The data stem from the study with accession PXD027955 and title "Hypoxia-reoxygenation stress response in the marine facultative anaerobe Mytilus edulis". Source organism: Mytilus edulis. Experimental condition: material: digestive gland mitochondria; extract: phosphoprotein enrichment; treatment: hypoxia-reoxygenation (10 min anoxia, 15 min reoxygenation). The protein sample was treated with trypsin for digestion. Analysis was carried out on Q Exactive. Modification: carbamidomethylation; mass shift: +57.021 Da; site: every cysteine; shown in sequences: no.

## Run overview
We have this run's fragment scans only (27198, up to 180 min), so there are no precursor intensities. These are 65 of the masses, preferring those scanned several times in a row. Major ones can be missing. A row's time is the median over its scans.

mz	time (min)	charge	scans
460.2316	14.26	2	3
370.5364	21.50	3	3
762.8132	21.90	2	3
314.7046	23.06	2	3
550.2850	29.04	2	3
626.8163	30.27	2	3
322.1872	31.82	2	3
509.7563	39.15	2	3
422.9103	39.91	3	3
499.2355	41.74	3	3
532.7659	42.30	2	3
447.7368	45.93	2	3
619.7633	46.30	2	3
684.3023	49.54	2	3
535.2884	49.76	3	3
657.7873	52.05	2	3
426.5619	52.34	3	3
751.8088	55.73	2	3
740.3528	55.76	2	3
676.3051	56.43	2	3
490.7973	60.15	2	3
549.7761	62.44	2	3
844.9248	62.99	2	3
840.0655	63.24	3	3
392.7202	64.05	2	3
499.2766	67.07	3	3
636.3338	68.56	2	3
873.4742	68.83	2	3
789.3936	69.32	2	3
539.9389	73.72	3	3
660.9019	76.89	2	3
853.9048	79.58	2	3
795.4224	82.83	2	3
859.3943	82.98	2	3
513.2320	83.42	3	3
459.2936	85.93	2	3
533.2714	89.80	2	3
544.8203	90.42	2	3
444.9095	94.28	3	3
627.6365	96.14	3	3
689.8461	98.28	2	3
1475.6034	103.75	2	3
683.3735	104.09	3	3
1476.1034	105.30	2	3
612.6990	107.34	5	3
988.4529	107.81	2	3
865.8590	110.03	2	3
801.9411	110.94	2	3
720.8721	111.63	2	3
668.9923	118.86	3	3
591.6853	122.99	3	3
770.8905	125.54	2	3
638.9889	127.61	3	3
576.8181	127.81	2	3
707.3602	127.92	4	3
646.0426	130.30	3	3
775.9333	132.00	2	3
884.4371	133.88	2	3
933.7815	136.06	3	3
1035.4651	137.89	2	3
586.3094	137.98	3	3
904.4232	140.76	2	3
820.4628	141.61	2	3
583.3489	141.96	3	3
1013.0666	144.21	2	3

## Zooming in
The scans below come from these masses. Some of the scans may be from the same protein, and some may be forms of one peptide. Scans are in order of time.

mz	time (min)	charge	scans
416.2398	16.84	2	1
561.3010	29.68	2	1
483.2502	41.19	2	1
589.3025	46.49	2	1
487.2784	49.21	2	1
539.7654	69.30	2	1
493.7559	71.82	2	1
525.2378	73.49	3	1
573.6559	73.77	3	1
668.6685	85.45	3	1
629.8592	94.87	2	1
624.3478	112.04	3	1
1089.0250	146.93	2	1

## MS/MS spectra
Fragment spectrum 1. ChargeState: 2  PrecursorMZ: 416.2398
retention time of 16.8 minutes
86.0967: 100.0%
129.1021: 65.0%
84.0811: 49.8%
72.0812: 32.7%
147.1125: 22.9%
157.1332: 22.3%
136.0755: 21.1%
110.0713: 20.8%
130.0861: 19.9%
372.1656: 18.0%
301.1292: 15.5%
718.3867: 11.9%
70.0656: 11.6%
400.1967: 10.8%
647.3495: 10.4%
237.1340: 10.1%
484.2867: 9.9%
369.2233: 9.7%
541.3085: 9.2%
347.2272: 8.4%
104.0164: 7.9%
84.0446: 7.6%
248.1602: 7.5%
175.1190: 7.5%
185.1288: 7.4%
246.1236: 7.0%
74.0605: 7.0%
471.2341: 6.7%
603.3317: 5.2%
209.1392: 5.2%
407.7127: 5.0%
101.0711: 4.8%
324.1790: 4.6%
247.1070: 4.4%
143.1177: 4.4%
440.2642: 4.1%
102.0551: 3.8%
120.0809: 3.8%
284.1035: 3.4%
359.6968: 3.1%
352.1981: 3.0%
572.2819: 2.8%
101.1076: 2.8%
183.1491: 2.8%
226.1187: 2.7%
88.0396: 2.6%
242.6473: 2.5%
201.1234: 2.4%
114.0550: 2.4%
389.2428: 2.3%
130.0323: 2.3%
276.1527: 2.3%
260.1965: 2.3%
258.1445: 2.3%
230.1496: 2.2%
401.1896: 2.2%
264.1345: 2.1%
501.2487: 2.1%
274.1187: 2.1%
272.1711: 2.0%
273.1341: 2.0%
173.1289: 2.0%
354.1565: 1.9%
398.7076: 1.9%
Assignment: LAYHVTK (0.99)
Protein: TROVE2 (MEDL_36959, A0A8S3ST50)
Identified fragments: 72.08 immonium V | 74.06 immonium T | 84.08 immonium K-17 | 86.10 immonium L/I | 101.11 immonium K | 110.07 immonium H | 129.10 y1-18 | 130.09 y1-17 | 136.08 immonium Y | 147.11 y1 | 157.13 a2 | 173.13 VT-28 internal | 185.13 b2 | 201.12 VT internal | 209.14 HV-28 internal | 230.15 y2-18 | 237.13 HV internal | 242.65 y4^2+ | 248.16 y2 | 273.13 YH-28 internal | 301.13 YH internal | 324.18 y5^2+ | 347.23 y3 | 359.70 y6^2+ | 372.17 AYH internal | 400.20 YHV internal | 471.23 AYHV internal | 484.29 y4 | 647.35 y5 | 718.39 y6

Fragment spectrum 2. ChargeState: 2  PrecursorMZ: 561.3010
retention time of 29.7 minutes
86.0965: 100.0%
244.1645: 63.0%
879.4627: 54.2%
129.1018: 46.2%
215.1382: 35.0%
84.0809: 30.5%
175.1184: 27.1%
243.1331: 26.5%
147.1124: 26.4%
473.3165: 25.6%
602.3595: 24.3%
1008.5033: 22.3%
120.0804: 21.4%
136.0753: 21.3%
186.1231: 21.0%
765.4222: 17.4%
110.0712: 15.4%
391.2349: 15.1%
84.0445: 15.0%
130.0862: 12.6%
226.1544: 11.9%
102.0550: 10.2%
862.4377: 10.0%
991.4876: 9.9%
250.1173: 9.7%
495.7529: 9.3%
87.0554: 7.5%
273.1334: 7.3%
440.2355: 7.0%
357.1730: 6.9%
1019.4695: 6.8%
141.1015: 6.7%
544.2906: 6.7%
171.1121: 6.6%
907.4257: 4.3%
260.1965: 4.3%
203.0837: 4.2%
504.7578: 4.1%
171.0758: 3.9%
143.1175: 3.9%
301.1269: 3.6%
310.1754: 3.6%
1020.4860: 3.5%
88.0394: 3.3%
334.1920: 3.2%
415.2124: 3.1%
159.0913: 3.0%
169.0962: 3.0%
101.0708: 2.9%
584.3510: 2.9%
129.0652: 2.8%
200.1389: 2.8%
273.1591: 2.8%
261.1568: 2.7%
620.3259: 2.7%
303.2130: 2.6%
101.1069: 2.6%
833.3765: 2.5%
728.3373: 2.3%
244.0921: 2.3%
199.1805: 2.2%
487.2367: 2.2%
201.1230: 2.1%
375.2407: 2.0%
Assignment: IENYEGIKR (0.99)
Protein: Pyruvate kinase (MEDL_68275, A0A8S3VRA1)
Identified fragments: 84.04 immonium E-18 | 84.08 immonium K-17 | 86.10 immonium L/I | 87.06 immonium N | 101.11 immonium K | 102.06 immonium E | 136.08 immonium Y | 143.12 GI-28 internal | 171.11 GI internal | 175.12 y1 | 215.14 a2 | 243.13 b2 | 244.09 EN internal | 303.21 y2 | 357.17 b3 | 440.24 y7^2+ | 473.32 y4 | 495.75 y8-18^2+ | 504.76 y8^2+ | 584.35 y5-18 | 602.36 y5 | 765.42 y6 | 862.44 y7-17 | 879.46 y7 | 991.49 y8-17 | 1008.50 y8

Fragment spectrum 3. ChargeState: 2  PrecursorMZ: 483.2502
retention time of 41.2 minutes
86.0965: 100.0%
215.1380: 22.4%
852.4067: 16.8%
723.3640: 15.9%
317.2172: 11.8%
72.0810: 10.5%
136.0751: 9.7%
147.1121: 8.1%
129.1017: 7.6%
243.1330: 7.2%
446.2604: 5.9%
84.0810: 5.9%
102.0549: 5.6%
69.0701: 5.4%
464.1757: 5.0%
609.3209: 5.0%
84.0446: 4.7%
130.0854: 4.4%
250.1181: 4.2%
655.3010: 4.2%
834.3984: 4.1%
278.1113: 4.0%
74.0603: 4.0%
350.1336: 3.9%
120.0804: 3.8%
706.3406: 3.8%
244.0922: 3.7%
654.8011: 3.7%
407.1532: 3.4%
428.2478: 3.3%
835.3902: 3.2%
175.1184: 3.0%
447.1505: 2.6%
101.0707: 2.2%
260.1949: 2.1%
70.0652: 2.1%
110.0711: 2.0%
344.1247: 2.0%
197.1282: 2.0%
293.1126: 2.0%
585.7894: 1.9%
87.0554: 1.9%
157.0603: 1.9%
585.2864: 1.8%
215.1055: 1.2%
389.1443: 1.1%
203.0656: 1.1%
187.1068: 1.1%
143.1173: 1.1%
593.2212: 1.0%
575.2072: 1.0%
Relative to scan 2, the neutral mass is about 156.10 Da lighter. The peaks in common include scan 2's b2. Shifted by that mass: that scan's y2 to 147.11 (y1 here), y4 to 317.22 (y3 here), y5 to 446.26 (y4 here), y6 to 609.32 (y5 here), y7 to 723.36 (y6 here).
Assignment: IENYEGIK (0.99)
Protein: Pyruvate kinase (MEDL_68275, A0A8S3VRA1)
Identified fragments: 84.04 immonium E-18 | 84.08 immonium K-17 | 86.10 immonium L/I | 87.06 immonium N | 102.05 immonium E | 129.10 y1-18 | 130.09 y1-17 | 136.08 immonium Y | 147.11 y1 | 215.14 a2 | 243.13 b2 | 244.09 EN internal | 250.12 NY-28 internal | 260.19 y2 | 278.11 NY internal | 293.11 YE internal | 317.22 y3 | 350.13 YEG internal | 389.14 ENY-18 internal | 407.15 ENY internal | 428.25 y4-18 | 446.26 y4 | 464.18 NYEG internal | 609.32 y5 | 706.34 y6-17 | 723.36 y6 | 834.40 y7-18 | 852.41 y7

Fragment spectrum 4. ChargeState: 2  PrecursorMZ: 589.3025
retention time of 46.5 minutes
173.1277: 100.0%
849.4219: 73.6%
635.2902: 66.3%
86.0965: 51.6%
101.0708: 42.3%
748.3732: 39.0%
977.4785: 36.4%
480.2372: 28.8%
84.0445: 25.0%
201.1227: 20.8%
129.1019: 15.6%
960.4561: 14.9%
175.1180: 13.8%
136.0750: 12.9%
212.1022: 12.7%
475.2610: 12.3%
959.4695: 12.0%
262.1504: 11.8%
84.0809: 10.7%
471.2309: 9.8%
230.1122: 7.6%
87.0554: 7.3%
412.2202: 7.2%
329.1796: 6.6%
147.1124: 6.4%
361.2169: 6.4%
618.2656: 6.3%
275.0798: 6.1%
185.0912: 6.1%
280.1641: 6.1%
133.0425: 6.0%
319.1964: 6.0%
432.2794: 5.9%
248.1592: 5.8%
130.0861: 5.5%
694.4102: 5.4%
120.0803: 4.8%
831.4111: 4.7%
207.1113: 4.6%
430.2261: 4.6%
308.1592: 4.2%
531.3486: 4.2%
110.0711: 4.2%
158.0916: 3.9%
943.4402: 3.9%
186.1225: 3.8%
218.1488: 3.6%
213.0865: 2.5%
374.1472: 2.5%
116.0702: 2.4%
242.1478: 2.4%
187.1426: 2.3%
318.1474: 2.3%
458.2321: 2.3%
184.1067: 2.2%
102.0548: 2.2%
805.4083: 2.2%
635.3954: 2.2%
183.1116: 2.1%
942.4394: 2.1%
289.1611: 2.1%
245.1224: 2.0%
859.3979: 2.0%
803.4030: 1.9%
Assignment: SLQTICNVSR (0.99)
Protein: Pyruvate kinase (MEDL_68275, A0A8S3VRA1)
Identified fragments: 84.04 immonium Q-17 | 86.10 immonium L/I | 87.06 immonium N | 101.07 immonium Q | 133.04 immonium C(cam) | 158.09 y1-17 | 173.13 a2 | 175.12 y1 | 183.11 b2-18 | 201.12 b2 | 212.10 QT-18 internal | 230.11 QT internal | 242.15 LQ internal | 245.12 y2-17 | 262.15 y2 | 275.08 CN internal | 318.15 y5^2+ | 329.18 b3 | 361.22 y3 | 374.15 CNV internal | 412.22 b4-18 | 430.23 b4 | 458.23 y4-17 | 475.26 y4 | 480.24 y8-18^2+ | 618.27 y5-17 | 635.29 y5 | 748.37 y6 | 831.41 y7-18 | 849.42 y7 | 959.47 y8-18 | 960.46 y8-17 | 977.48 y8
Likely also present: INQQYVIATK/2 at m/z 589.33, with 147.11 y1 | 248.16 y2 | 319.20 y3 | 432.28 y4 | 531.35 y5 | 694.41 y6

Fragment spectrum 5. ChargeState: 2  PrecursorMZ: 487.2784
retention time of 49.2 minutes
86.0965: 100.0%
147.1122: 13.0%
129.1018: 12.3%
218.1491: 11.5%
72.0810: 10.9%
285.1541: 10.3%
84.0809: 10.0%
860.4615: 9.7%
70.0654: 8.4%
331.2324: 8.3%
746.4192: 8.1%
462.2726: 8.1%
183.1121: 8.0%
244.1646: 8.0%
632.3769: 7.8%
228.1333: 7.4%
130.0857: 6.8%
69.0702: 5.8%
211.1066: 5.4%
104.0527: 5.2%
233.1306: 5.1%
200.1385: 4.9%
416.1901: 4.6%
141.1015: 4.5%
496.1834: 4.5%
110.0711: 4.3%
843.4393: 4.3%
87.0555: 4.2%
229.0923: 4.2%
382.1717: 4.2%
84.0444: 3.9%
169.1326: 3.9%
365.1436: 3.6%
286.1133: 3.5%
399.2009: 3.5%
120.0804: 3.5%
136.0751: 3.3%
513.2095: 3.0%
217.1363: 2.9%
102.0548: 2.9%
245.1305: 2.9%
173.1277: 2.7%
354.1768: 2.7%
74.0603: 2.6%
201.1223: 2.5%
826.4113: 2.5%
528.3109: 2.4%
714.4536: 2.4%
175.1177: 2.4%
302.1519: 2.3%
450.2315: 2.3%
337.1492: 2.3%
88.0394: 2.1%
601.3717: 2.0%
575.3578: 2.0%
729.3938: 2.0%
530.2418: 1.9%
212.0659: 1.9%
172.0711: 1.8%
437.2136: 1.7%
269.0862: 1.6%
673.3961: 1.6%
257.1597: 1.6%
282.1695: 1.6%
Assignment: INNGLMIAK (0.99)
Protein: Pyruvate kinase (MEDL_68275, A0A8S3VRA1)
Identified fragments: 84.08 immonium K-17 | 86.10 immonium L/I | 87.06 immonium N | 104.05 immonium M | 129.10 y1-18 | 130.09 y1-17 | 147.11 y1 | 172.07 NG internal | 200.14 a2 | 201.12 y2-17 | 211.11 b2-17 | 217.14 LM-28 internal | 218.15 y2 | 228.13 b2 | 229.09 NN internal | 245.13 LM internal | 285.15 NGL internal | 286.11 NNG internal | 302.15 GLM internal | 331.23 y3 | 382.17 b4-17 | 399.20 b4 | 462.27 y4 | 575.36 y5 | 632.38 y6 | 729.39 y7-17 | 746.42 y7 | 843.44 y8-17 | 860.46 y8

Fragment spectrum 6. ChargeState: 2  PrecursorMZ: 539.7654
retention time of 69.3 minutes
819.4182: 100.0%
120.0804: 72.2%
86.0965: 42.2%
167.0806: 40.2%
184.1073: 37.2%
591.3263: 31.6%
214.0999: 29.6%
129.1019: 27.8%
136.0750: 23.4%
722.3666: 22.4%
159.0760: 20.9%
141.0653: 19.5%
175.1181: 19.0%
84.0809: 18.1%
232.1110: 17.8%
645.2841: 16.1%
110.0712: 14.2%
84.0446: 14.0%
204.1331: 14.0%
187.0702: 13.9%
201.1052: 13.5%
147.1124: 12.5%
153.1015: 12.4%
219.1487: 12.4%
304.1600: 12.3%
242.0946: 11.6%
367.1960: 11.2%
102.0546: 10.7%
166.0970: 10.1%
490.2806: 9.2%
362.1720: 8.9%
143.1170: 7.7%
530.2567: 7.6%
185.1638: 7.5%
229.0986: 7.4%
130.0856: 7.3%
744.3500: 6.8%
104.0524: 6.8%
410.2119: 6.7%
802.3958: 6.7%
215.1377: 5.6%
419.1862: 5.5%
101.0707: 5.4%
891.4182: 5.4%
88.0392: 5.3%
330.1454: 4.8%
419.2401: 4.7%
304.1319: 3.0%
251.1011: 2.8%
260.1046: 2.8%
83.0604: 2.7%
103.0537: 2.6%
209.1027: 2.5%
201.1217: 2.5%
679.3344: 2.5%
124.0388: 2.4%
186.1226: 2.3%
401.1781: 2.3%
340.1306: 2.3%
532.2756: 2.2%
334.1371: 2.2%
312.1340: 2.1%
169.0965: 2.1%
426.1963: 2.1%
Assignment: QMPMTAMIR (0.99)
Protein: TROVE2 (MEDL_36959, A0A8S3ST50)
Identified fragments: 84.04 immonium Q-17 | 86.10 immonium L/I | 101.07 a1 | 104.05 immonium M | 175.12 y1 | 232.11 a2 | 242.09 b2-18 | 260.10 b2 | 304.13 MTA internal | 312.13 PMT-18 internal | 330.15 PMT internal | 340.13 b3-17 | 410.21 y7^2+ | 419.24 y3 | 490.28 y4 | 591.33 y5 | 722.37 y6 | 802.40 y7-17 | 819.42 y7

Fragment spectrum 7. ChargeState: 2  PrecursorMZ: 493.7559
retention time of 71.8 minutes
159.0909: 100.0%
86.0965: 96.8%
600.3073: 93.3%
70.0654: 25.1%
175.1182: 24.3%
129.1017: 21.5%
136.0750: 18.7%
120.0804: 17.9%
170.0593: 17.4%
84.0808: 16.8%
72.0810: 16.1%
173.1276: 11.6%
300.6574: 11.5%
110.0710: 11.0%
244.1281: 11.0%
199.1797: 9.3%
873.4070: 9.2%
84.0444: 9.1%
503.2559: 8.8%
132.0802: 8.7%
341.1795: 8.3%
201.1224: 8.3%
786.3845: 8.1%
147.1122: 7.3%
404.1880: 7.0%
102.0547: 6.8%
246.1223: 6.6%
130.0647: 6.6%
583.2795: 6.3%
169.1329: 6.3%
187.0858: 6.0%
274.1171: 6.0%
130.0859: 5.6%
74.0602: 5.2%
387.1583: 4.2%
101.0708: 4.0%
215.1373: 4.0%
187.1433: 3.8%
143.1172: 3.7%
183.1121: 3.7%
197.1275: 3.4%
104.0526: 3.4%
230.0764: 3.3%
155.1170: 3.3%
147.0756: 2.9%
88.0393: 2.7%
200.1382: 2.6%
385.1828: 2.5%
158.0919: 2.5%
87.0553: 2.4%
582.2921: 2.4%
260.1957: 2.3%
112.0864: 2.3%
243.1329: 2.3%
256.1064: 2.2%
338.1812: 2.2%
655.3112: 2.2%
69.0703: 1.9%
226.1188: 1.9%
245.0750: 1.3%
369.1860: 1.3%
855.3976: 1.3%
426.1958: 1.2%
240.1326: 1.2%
Assignment: LSWPVNDR (0.99)
Protein: TROVE2 (MEDL_36959, A0A8S3ST50)
Identified fragments: 70.07 immonium P | 72.08 immonium V | 86.10 immonium L/I | 87.06 immonium N | 88.04 immonium D | 112.09 immonium R-17 | 158.09 y1-17 | 159.09 immonium W | 169.13 PV-28 internal | 173.13 a2 | 175.12 y1 | 183.11 b2-18 | 197.13 PV internal | 201.12 b2 | 230.08 ND internal | 246.12 SW-28 internal | 256.11 SW-18 internal | 274.12 SW internal | 300.66 y5^2+ | 385.18 y6-17^2+ | 387.16 y3-17 | 404.19 y3 | 426.20 PVND internal | 503.26 y4 | 582.29 y5-18 | 583.28 y5-17 | 600.31 y5 | 786.38 y6

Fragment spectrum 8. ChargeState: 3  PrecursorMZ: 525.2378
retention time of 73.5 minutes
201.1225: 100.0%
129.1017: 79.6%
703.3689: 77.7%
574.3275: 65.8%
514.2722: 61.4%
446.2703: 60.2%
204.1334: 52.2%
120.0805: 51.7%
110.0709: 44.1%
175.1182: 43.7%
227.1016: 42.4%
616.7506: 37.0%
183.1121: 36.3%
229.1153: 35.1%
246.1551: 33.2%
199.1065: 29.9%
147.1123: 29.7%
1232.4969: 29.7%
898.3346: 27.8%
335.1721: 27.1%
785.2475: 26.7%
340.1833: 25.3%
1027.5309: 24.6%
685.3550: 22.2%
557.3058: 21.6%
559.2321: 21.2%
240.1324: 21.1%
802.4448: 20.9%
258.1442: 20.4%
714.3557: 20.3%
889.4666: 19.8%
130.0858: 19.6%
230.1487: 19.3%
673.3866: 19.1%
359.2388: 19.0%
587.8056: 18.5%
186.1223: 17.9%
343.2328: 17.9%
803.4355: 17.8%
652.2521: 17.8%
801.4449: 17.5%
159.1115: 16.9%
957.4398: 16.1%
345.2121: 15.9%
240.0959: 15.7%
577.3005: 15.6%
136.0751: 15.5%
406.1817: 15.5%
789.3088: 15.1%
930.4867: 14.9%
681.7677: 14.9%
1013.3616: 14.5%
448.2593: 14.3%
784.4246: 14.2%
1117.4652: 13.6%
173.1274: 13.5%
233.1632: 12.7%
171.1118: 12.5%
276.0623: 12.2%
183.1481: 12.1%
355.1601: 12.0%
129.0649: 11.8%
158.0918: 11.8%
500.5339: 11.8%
Assignment: LDIDCDQHELMGK (0.99)
Protein: Pyruvate kinase (MEDL_68275, A0A8S3VRA1)
Identified fragments: 110.07 immonium H | 129.10 y1-18 | 130.09 y1-17 | 147.11 y1 | 186.12 y2-18 | 201.12 a2 | 204.13 y2 | 229.12 b2 | 335.17 y3 | 448.26 y4 | 559.23 y9^2+ | 577.30 y5 | 616.75 y10^2+ | 714.36 y6 | 957.44 y8 | 1117.47 y9 | 1232.50 y10
Likely also present: TKLPELSVEQSIAR/3 at m/z 524.30, with 175.12 y1 | 230.15 b2 | 246.16 y2 | 343.23 b3 | 359.24 y3 | 446.27 y4 | 574.33 y5 | 703.37 y6 | 889.47 y8

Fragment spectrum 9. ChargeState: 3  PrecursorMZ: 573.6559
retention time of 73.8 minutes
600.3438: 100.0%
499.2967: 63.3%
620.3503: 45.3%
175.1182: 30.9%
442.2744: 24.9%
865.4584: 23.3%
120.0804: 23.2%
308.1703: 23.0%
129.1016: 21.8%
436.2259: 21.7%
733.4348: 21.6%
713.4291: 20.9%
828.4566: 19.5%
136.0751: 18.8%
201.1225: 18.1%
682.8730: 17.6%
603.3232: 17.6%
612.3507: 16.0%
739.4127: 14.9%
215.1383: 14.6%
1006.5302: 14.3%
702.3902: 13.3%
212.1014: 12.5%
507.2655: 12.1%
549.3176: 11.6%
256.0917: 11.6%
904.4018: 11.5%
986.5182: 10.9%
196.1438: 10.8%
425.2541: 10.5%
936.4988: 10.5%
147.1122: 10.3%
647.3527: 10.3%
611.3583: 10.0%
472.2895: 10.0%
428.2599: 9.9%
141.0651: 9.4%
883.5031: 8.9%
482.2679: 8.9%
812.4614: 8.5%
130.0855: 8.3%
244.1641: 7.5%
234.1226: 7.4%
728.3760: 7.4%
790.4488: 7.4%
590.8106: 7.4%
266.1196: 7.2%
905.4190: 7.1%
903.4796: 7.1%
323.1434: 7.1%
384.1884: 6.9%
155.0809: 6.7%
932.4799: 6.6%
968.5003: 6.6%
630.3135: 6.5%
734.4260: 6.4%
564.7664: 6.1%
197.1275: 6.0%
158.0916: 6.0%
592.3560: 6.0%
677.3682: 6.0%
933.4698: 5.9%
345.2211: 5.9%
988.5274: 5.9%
Assignment: IGHQIAIGTDITGPGIR (0.99)
Protein: Pyruvate kinase (MEDL_68275, A0A8S3VRA1)
Identified fragments: 155.08 GP internal | 158.09 y1-17 | 175.12 y1 | 197.13 IT-18 internal | 212.10 GPG internal | 215.14 IT internal | 308.17 b3 | 323.14 GHQ internal | 345.22 y3 | 425.25 y4-17 | 436.23 b4 | 442.27 y4 | 482.27 y5-17 | 499.30 y5 | 549.32 b5 | 592.36 a6 | 600.34 y6 | 603.32 b6-17 | 620.35 b6 | 713.43 y7 | 733.43 b7 | 790.45 b8 | 828.46 y8 | 968.50 y10-18 | 986.52 y10 | 988.53 b10-18 | 1006.53 b10

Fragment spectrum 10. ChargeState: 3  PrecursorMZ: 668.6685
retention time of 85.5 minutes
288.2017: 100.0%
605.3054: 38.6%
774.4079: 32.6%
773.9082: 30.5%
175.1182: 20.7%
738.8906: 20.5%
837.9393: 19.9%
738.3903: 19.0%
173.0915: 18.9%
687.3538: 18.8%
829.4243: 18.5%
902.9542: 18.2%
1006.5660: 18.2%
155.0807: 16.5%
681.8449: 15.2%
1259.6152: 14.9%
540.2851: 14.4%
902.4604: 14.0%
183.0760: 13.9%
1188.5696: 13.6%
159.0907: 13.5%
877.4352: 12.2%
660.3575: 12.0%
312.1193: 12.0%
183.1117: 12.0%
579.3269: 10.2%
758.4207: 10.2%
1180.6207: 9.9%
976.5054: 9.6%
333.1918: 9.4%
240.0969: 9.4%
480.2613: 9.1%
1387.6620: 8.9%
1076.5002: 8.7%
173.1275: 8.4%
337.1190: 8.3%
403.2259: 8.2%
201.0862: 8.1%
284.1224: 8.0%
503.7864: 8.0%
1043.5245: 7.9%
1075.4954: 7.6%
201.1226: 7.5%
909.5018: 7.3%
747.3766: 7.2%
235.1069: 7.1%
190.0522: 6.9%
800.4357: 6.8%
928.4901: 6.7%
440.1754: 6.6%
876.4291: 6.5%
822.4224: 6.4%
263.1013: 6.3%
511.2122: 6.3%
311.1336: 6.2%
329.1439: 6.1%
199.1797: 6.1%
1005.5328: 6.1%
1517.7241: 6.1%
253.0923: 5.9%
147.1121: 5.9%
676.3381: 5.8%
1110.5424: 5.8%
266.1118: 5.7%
Assignment: EAEQALYRDQLFHDLR (0.99)
Protein: Pyruvate kinase (MEDL_68275, A0A8S3VRA1)
Identified fragments: 173.09 a2 | 175.12 y1 | 183.08 b2-18 | 201.09 b2 | 253.09 HD internal | 288.20 y2 | 311.13 AEQ-18 internal | 312.12 b3-18 | 329.14 AEQ internal | 403.23 y3 | 440.18 b4-18 | 511.21 b5-18 | 540.29 y4 | 681.84 y10^2+ | 687.35 y5 | 738.39 y11^2+ | 738.89 y11^2+ iso1 | 773.91 y12^2+ | 774.41 y12^2+ iso1 | 800.44 y6 | 829.42 y13-17^2+ | 837.94 y13^2+ | 902.46 y14^2+ | 902.95 y14^2+ iso1 | 928.49 y7 | 1043.52 y8 | 1076.50 b9

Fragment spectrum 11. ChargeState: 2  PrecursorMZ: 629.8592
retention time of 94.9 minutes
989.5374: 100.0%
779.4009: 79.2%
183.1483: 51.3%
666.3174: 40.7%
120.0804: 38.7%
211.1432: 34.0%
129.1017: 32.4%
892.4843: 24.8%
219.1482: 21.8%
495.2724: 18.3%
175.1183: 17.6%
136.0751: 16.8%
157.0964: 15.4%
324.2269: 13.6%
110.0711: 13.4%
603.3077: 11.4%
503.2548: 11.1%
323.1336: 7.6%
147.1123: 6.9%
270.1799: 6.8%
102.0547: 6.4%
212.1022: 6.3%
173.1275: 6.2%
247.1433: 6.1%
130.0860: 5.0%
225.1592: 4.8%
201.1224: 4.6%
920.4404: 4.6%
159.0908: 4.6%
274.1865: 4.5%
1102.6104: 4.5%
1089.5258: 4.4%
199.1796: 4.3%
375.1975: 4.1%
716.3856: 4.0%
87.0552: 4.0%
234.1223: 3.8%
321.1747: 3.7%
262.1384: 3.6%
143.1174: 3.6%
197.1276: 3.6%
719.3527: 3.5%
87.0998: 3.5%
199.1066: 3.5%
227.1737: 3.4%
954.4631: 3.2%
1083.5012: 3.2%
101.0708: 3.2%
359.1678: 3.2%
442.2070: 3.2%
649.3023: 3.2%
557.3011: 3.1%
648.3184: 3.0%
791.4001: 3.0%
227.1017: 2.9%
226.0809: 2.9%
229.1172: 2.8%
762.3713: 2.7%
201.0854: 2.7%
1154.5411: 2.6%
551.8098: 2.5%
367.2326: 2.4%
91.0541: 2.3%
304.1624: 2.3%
Assignment: GVLPILYQGE(+14.02)R (0.80)
Protein: Pyruvate kinase (MEDL_68275, A0A8S3VRA1), if the peptide is right
Identified fragments: 101.07 immonium Q | 129.10 a2 | 136.08 immonium Y | 157.10 b2 | 175.12 y1 | 183.15 LP-28 internal | 199.18 IL-28 internal | 201.09 GE(+14.02) internal | 211.14 LP internal | 227.17 IL internal | 270.18 b3 | 324.23 LPI internal | 367.23 b4 | 375.20 y3 | 495.27 y8^2+ | 503.25 y4 | 551.81 y9^2+ | 666.32 y5 | 762.37 y6-17 | 779.40 y6 | 892.48 y7 | 989.54 y8 | 1102.61 y9

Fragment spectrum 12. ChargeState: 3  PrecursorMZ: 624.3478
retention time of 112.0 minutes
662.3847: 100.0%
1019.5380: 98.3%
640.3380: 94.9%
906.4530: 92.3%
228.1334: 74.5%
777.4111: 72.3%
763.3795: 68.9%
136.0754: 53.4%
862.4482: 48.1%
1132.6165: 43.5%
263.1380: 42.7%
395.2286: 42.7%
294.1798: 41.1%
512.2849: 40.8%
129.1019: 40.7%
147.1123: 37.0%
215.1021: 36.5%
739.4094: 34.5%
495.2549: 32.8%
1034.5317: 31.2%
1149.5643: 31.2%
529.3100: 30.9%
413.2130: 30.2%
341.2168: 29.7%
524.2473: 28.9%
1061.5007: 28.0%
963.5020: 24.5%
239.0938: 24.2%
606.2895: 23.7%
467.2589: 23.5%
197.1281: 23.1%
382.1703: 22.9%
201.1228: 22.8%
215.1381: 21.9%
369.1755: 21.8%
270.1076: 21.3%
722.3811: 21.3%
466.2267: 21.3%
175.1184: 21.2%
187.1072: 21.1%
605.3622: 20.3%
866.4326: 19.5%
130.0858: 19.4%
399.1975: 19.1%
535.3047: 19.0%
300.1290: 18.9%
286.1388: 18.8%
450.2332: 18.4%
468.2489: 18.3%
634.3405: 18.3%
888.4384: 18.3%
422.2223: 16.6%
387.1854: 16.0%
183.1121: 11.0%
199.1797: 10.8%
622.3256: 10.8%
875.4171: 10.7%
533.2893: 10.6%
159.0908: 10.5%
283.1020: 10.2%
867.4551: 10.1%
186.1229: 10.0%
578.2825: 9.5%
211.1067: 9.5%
Assignment: VQIGNQVIIEDGPLTFK (0.99)
Protein: Pyruvate kinase (MEDL_68275, A0A8S3VRA1)
Identified fragments: 129.10 y1-18 | 130.09 y1-17 | 147.11 y1 | 197.13 LT-18 internal | 211.11 b2-17 | 215.14 LT internal | 228.13 b2 | 270.11 DGP internal | 294.18 y2 | 300.13 GNQ internal | 341.22 b3 | 395.23 y3 | 399.20 GNQV internal | 413.21 QIGN internal | 495.25 b5-17 | 512.28 b5 | 605.36 y5 | 622.33 b6-18 | 640.34 b6 | 662.38 y6 | 722.38 b7-17 | 739.41 b7 | 777.41 y7 | 888.44 y8-18 | 906.45 y8 | 1019.54 y9 | 1132.62 y10

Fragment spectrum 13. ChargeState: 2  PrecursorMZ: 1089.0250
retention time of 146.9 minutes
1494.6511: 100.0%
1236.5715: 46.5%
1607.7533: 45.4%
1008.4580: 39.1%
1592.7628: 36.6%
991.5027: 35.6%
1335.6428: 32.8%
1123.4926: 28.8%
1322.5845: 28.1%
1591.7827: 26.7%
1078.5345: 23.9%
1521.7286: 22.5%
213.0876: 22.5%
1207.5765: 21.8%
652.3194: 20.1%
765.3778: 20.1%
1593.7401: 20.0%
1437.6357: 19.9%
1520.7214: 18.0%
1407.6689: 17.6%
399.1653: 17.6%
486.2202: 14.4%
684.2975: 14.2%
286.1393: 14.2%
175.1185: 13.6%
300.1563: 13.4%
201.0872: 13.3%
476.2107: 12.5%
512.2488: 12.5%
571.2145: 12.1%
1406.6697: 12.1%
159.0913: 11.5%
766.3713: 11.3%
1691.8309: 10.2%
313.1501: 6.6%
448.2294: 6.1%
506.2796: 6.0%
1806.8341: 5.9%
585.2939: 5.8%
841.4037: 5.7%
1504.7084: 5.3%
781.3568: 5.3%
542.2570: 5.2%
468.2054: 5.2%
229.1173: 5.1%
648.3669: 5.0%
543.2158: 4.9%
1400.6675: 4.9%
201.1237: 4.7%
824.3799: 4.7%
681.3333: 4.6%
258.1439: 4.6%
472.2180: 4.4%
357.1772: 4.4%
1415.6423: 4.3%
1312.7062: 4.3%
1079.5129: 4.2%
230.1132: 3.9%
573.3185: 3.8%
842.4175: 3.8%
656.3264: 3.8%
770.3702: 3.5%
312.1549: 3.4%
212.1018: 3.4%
Assignment: AEVADVANAVIDGADCVMLSR at M+1 (0.99)
Protein: Pyruvate kinase (MEDL_68275, A0A8S3VRA1)
Identified fragments: 175.12 y1 | 201.09 b2 | 286.14 VAD internal | 300.16 b3 | 357.18 ADVA internal | 468.21 b5-18 | 486.22 b5 | 506.28 y4 | 585.29 b6 | 656.33 b7 | 765.38 y6 | 770.37 b8 | 824.38 b9-17 | 841.40 b9 | 1008.46 y9 | 1079.51 parent-18^2+ | 1123.49 y10 | 1236.57 y11 | 1335.64 y12 | 1406.67 y13 | 1407.67 y13 iso1 | 1520.72 y14 | 1521.73 y14 iso1

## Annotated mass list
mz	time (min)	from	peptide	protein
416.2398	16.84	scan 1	LAYHVTK	TROVE2 (A0A8S3ST50)
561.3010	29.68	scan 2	IENYEGIKR	Pyruvate kinase (A0A8S3VRA1)
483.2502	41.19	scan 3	IENYEGIK	Pyruvate kinase (A0A8S3VRA1)
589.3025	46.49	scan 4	SLQTICNVSR	Pyruvate kinase (A0A8S3VRA1)
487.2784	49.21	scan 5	INNGLMIAK	Pyruvate kinase (A0A8S3VRA1)
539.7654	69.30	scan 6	QMPMTAMIR	TROVE2 (A0A8S3ST50)
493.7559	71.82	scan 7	LSWPVNDR	TROVE2 (A0A8S3ST50)
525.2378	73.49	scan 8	LDIDCDQHELMGK	Pyruvate kinase (A0A8S3VRA1)
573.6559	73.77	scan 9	IGHQIAIGTDITGPGIR	Pyruvate kinase (A0A8S3VRA1)
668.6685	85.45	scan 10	EAEQALYRDQLFHDLR	Pyruvate kinase (A0A8S3VRA1)
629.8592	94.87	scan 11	GVLPILYQGE(+14.02)R (uncertain)	Pyruvate kinase (A0A8S3VRA1), if the peptide is right
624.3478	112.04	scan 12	VQIGNQVIIEDGPLTFK	Pyruvate kinase (A0A8S3VRA1)
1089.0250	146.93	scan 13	AEVADVANAVIDGADCVMLSR at M+1	Pyruvate kinase (A0A8S3VRA1)

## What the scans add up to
- Scans 1, 6 and 7: 3 peptides of TROVE2 (MEDL_36959, A0A8S3ST50). These scans cover residues 171-177, 284-292 and 354-361 of its 553 residues.
- Scans 2, 3, 4, 5, 8, 9, 10, 12 and 13: 9 peptides of Pyruvate kinase (MEDL_68275, A0A8S3VRA1). These scans cover residues 23-35, 87-103, 153-169, 256-264, 328-348, 359-384 and 476-484 of its 548 residues. Scan 11 may belong here too.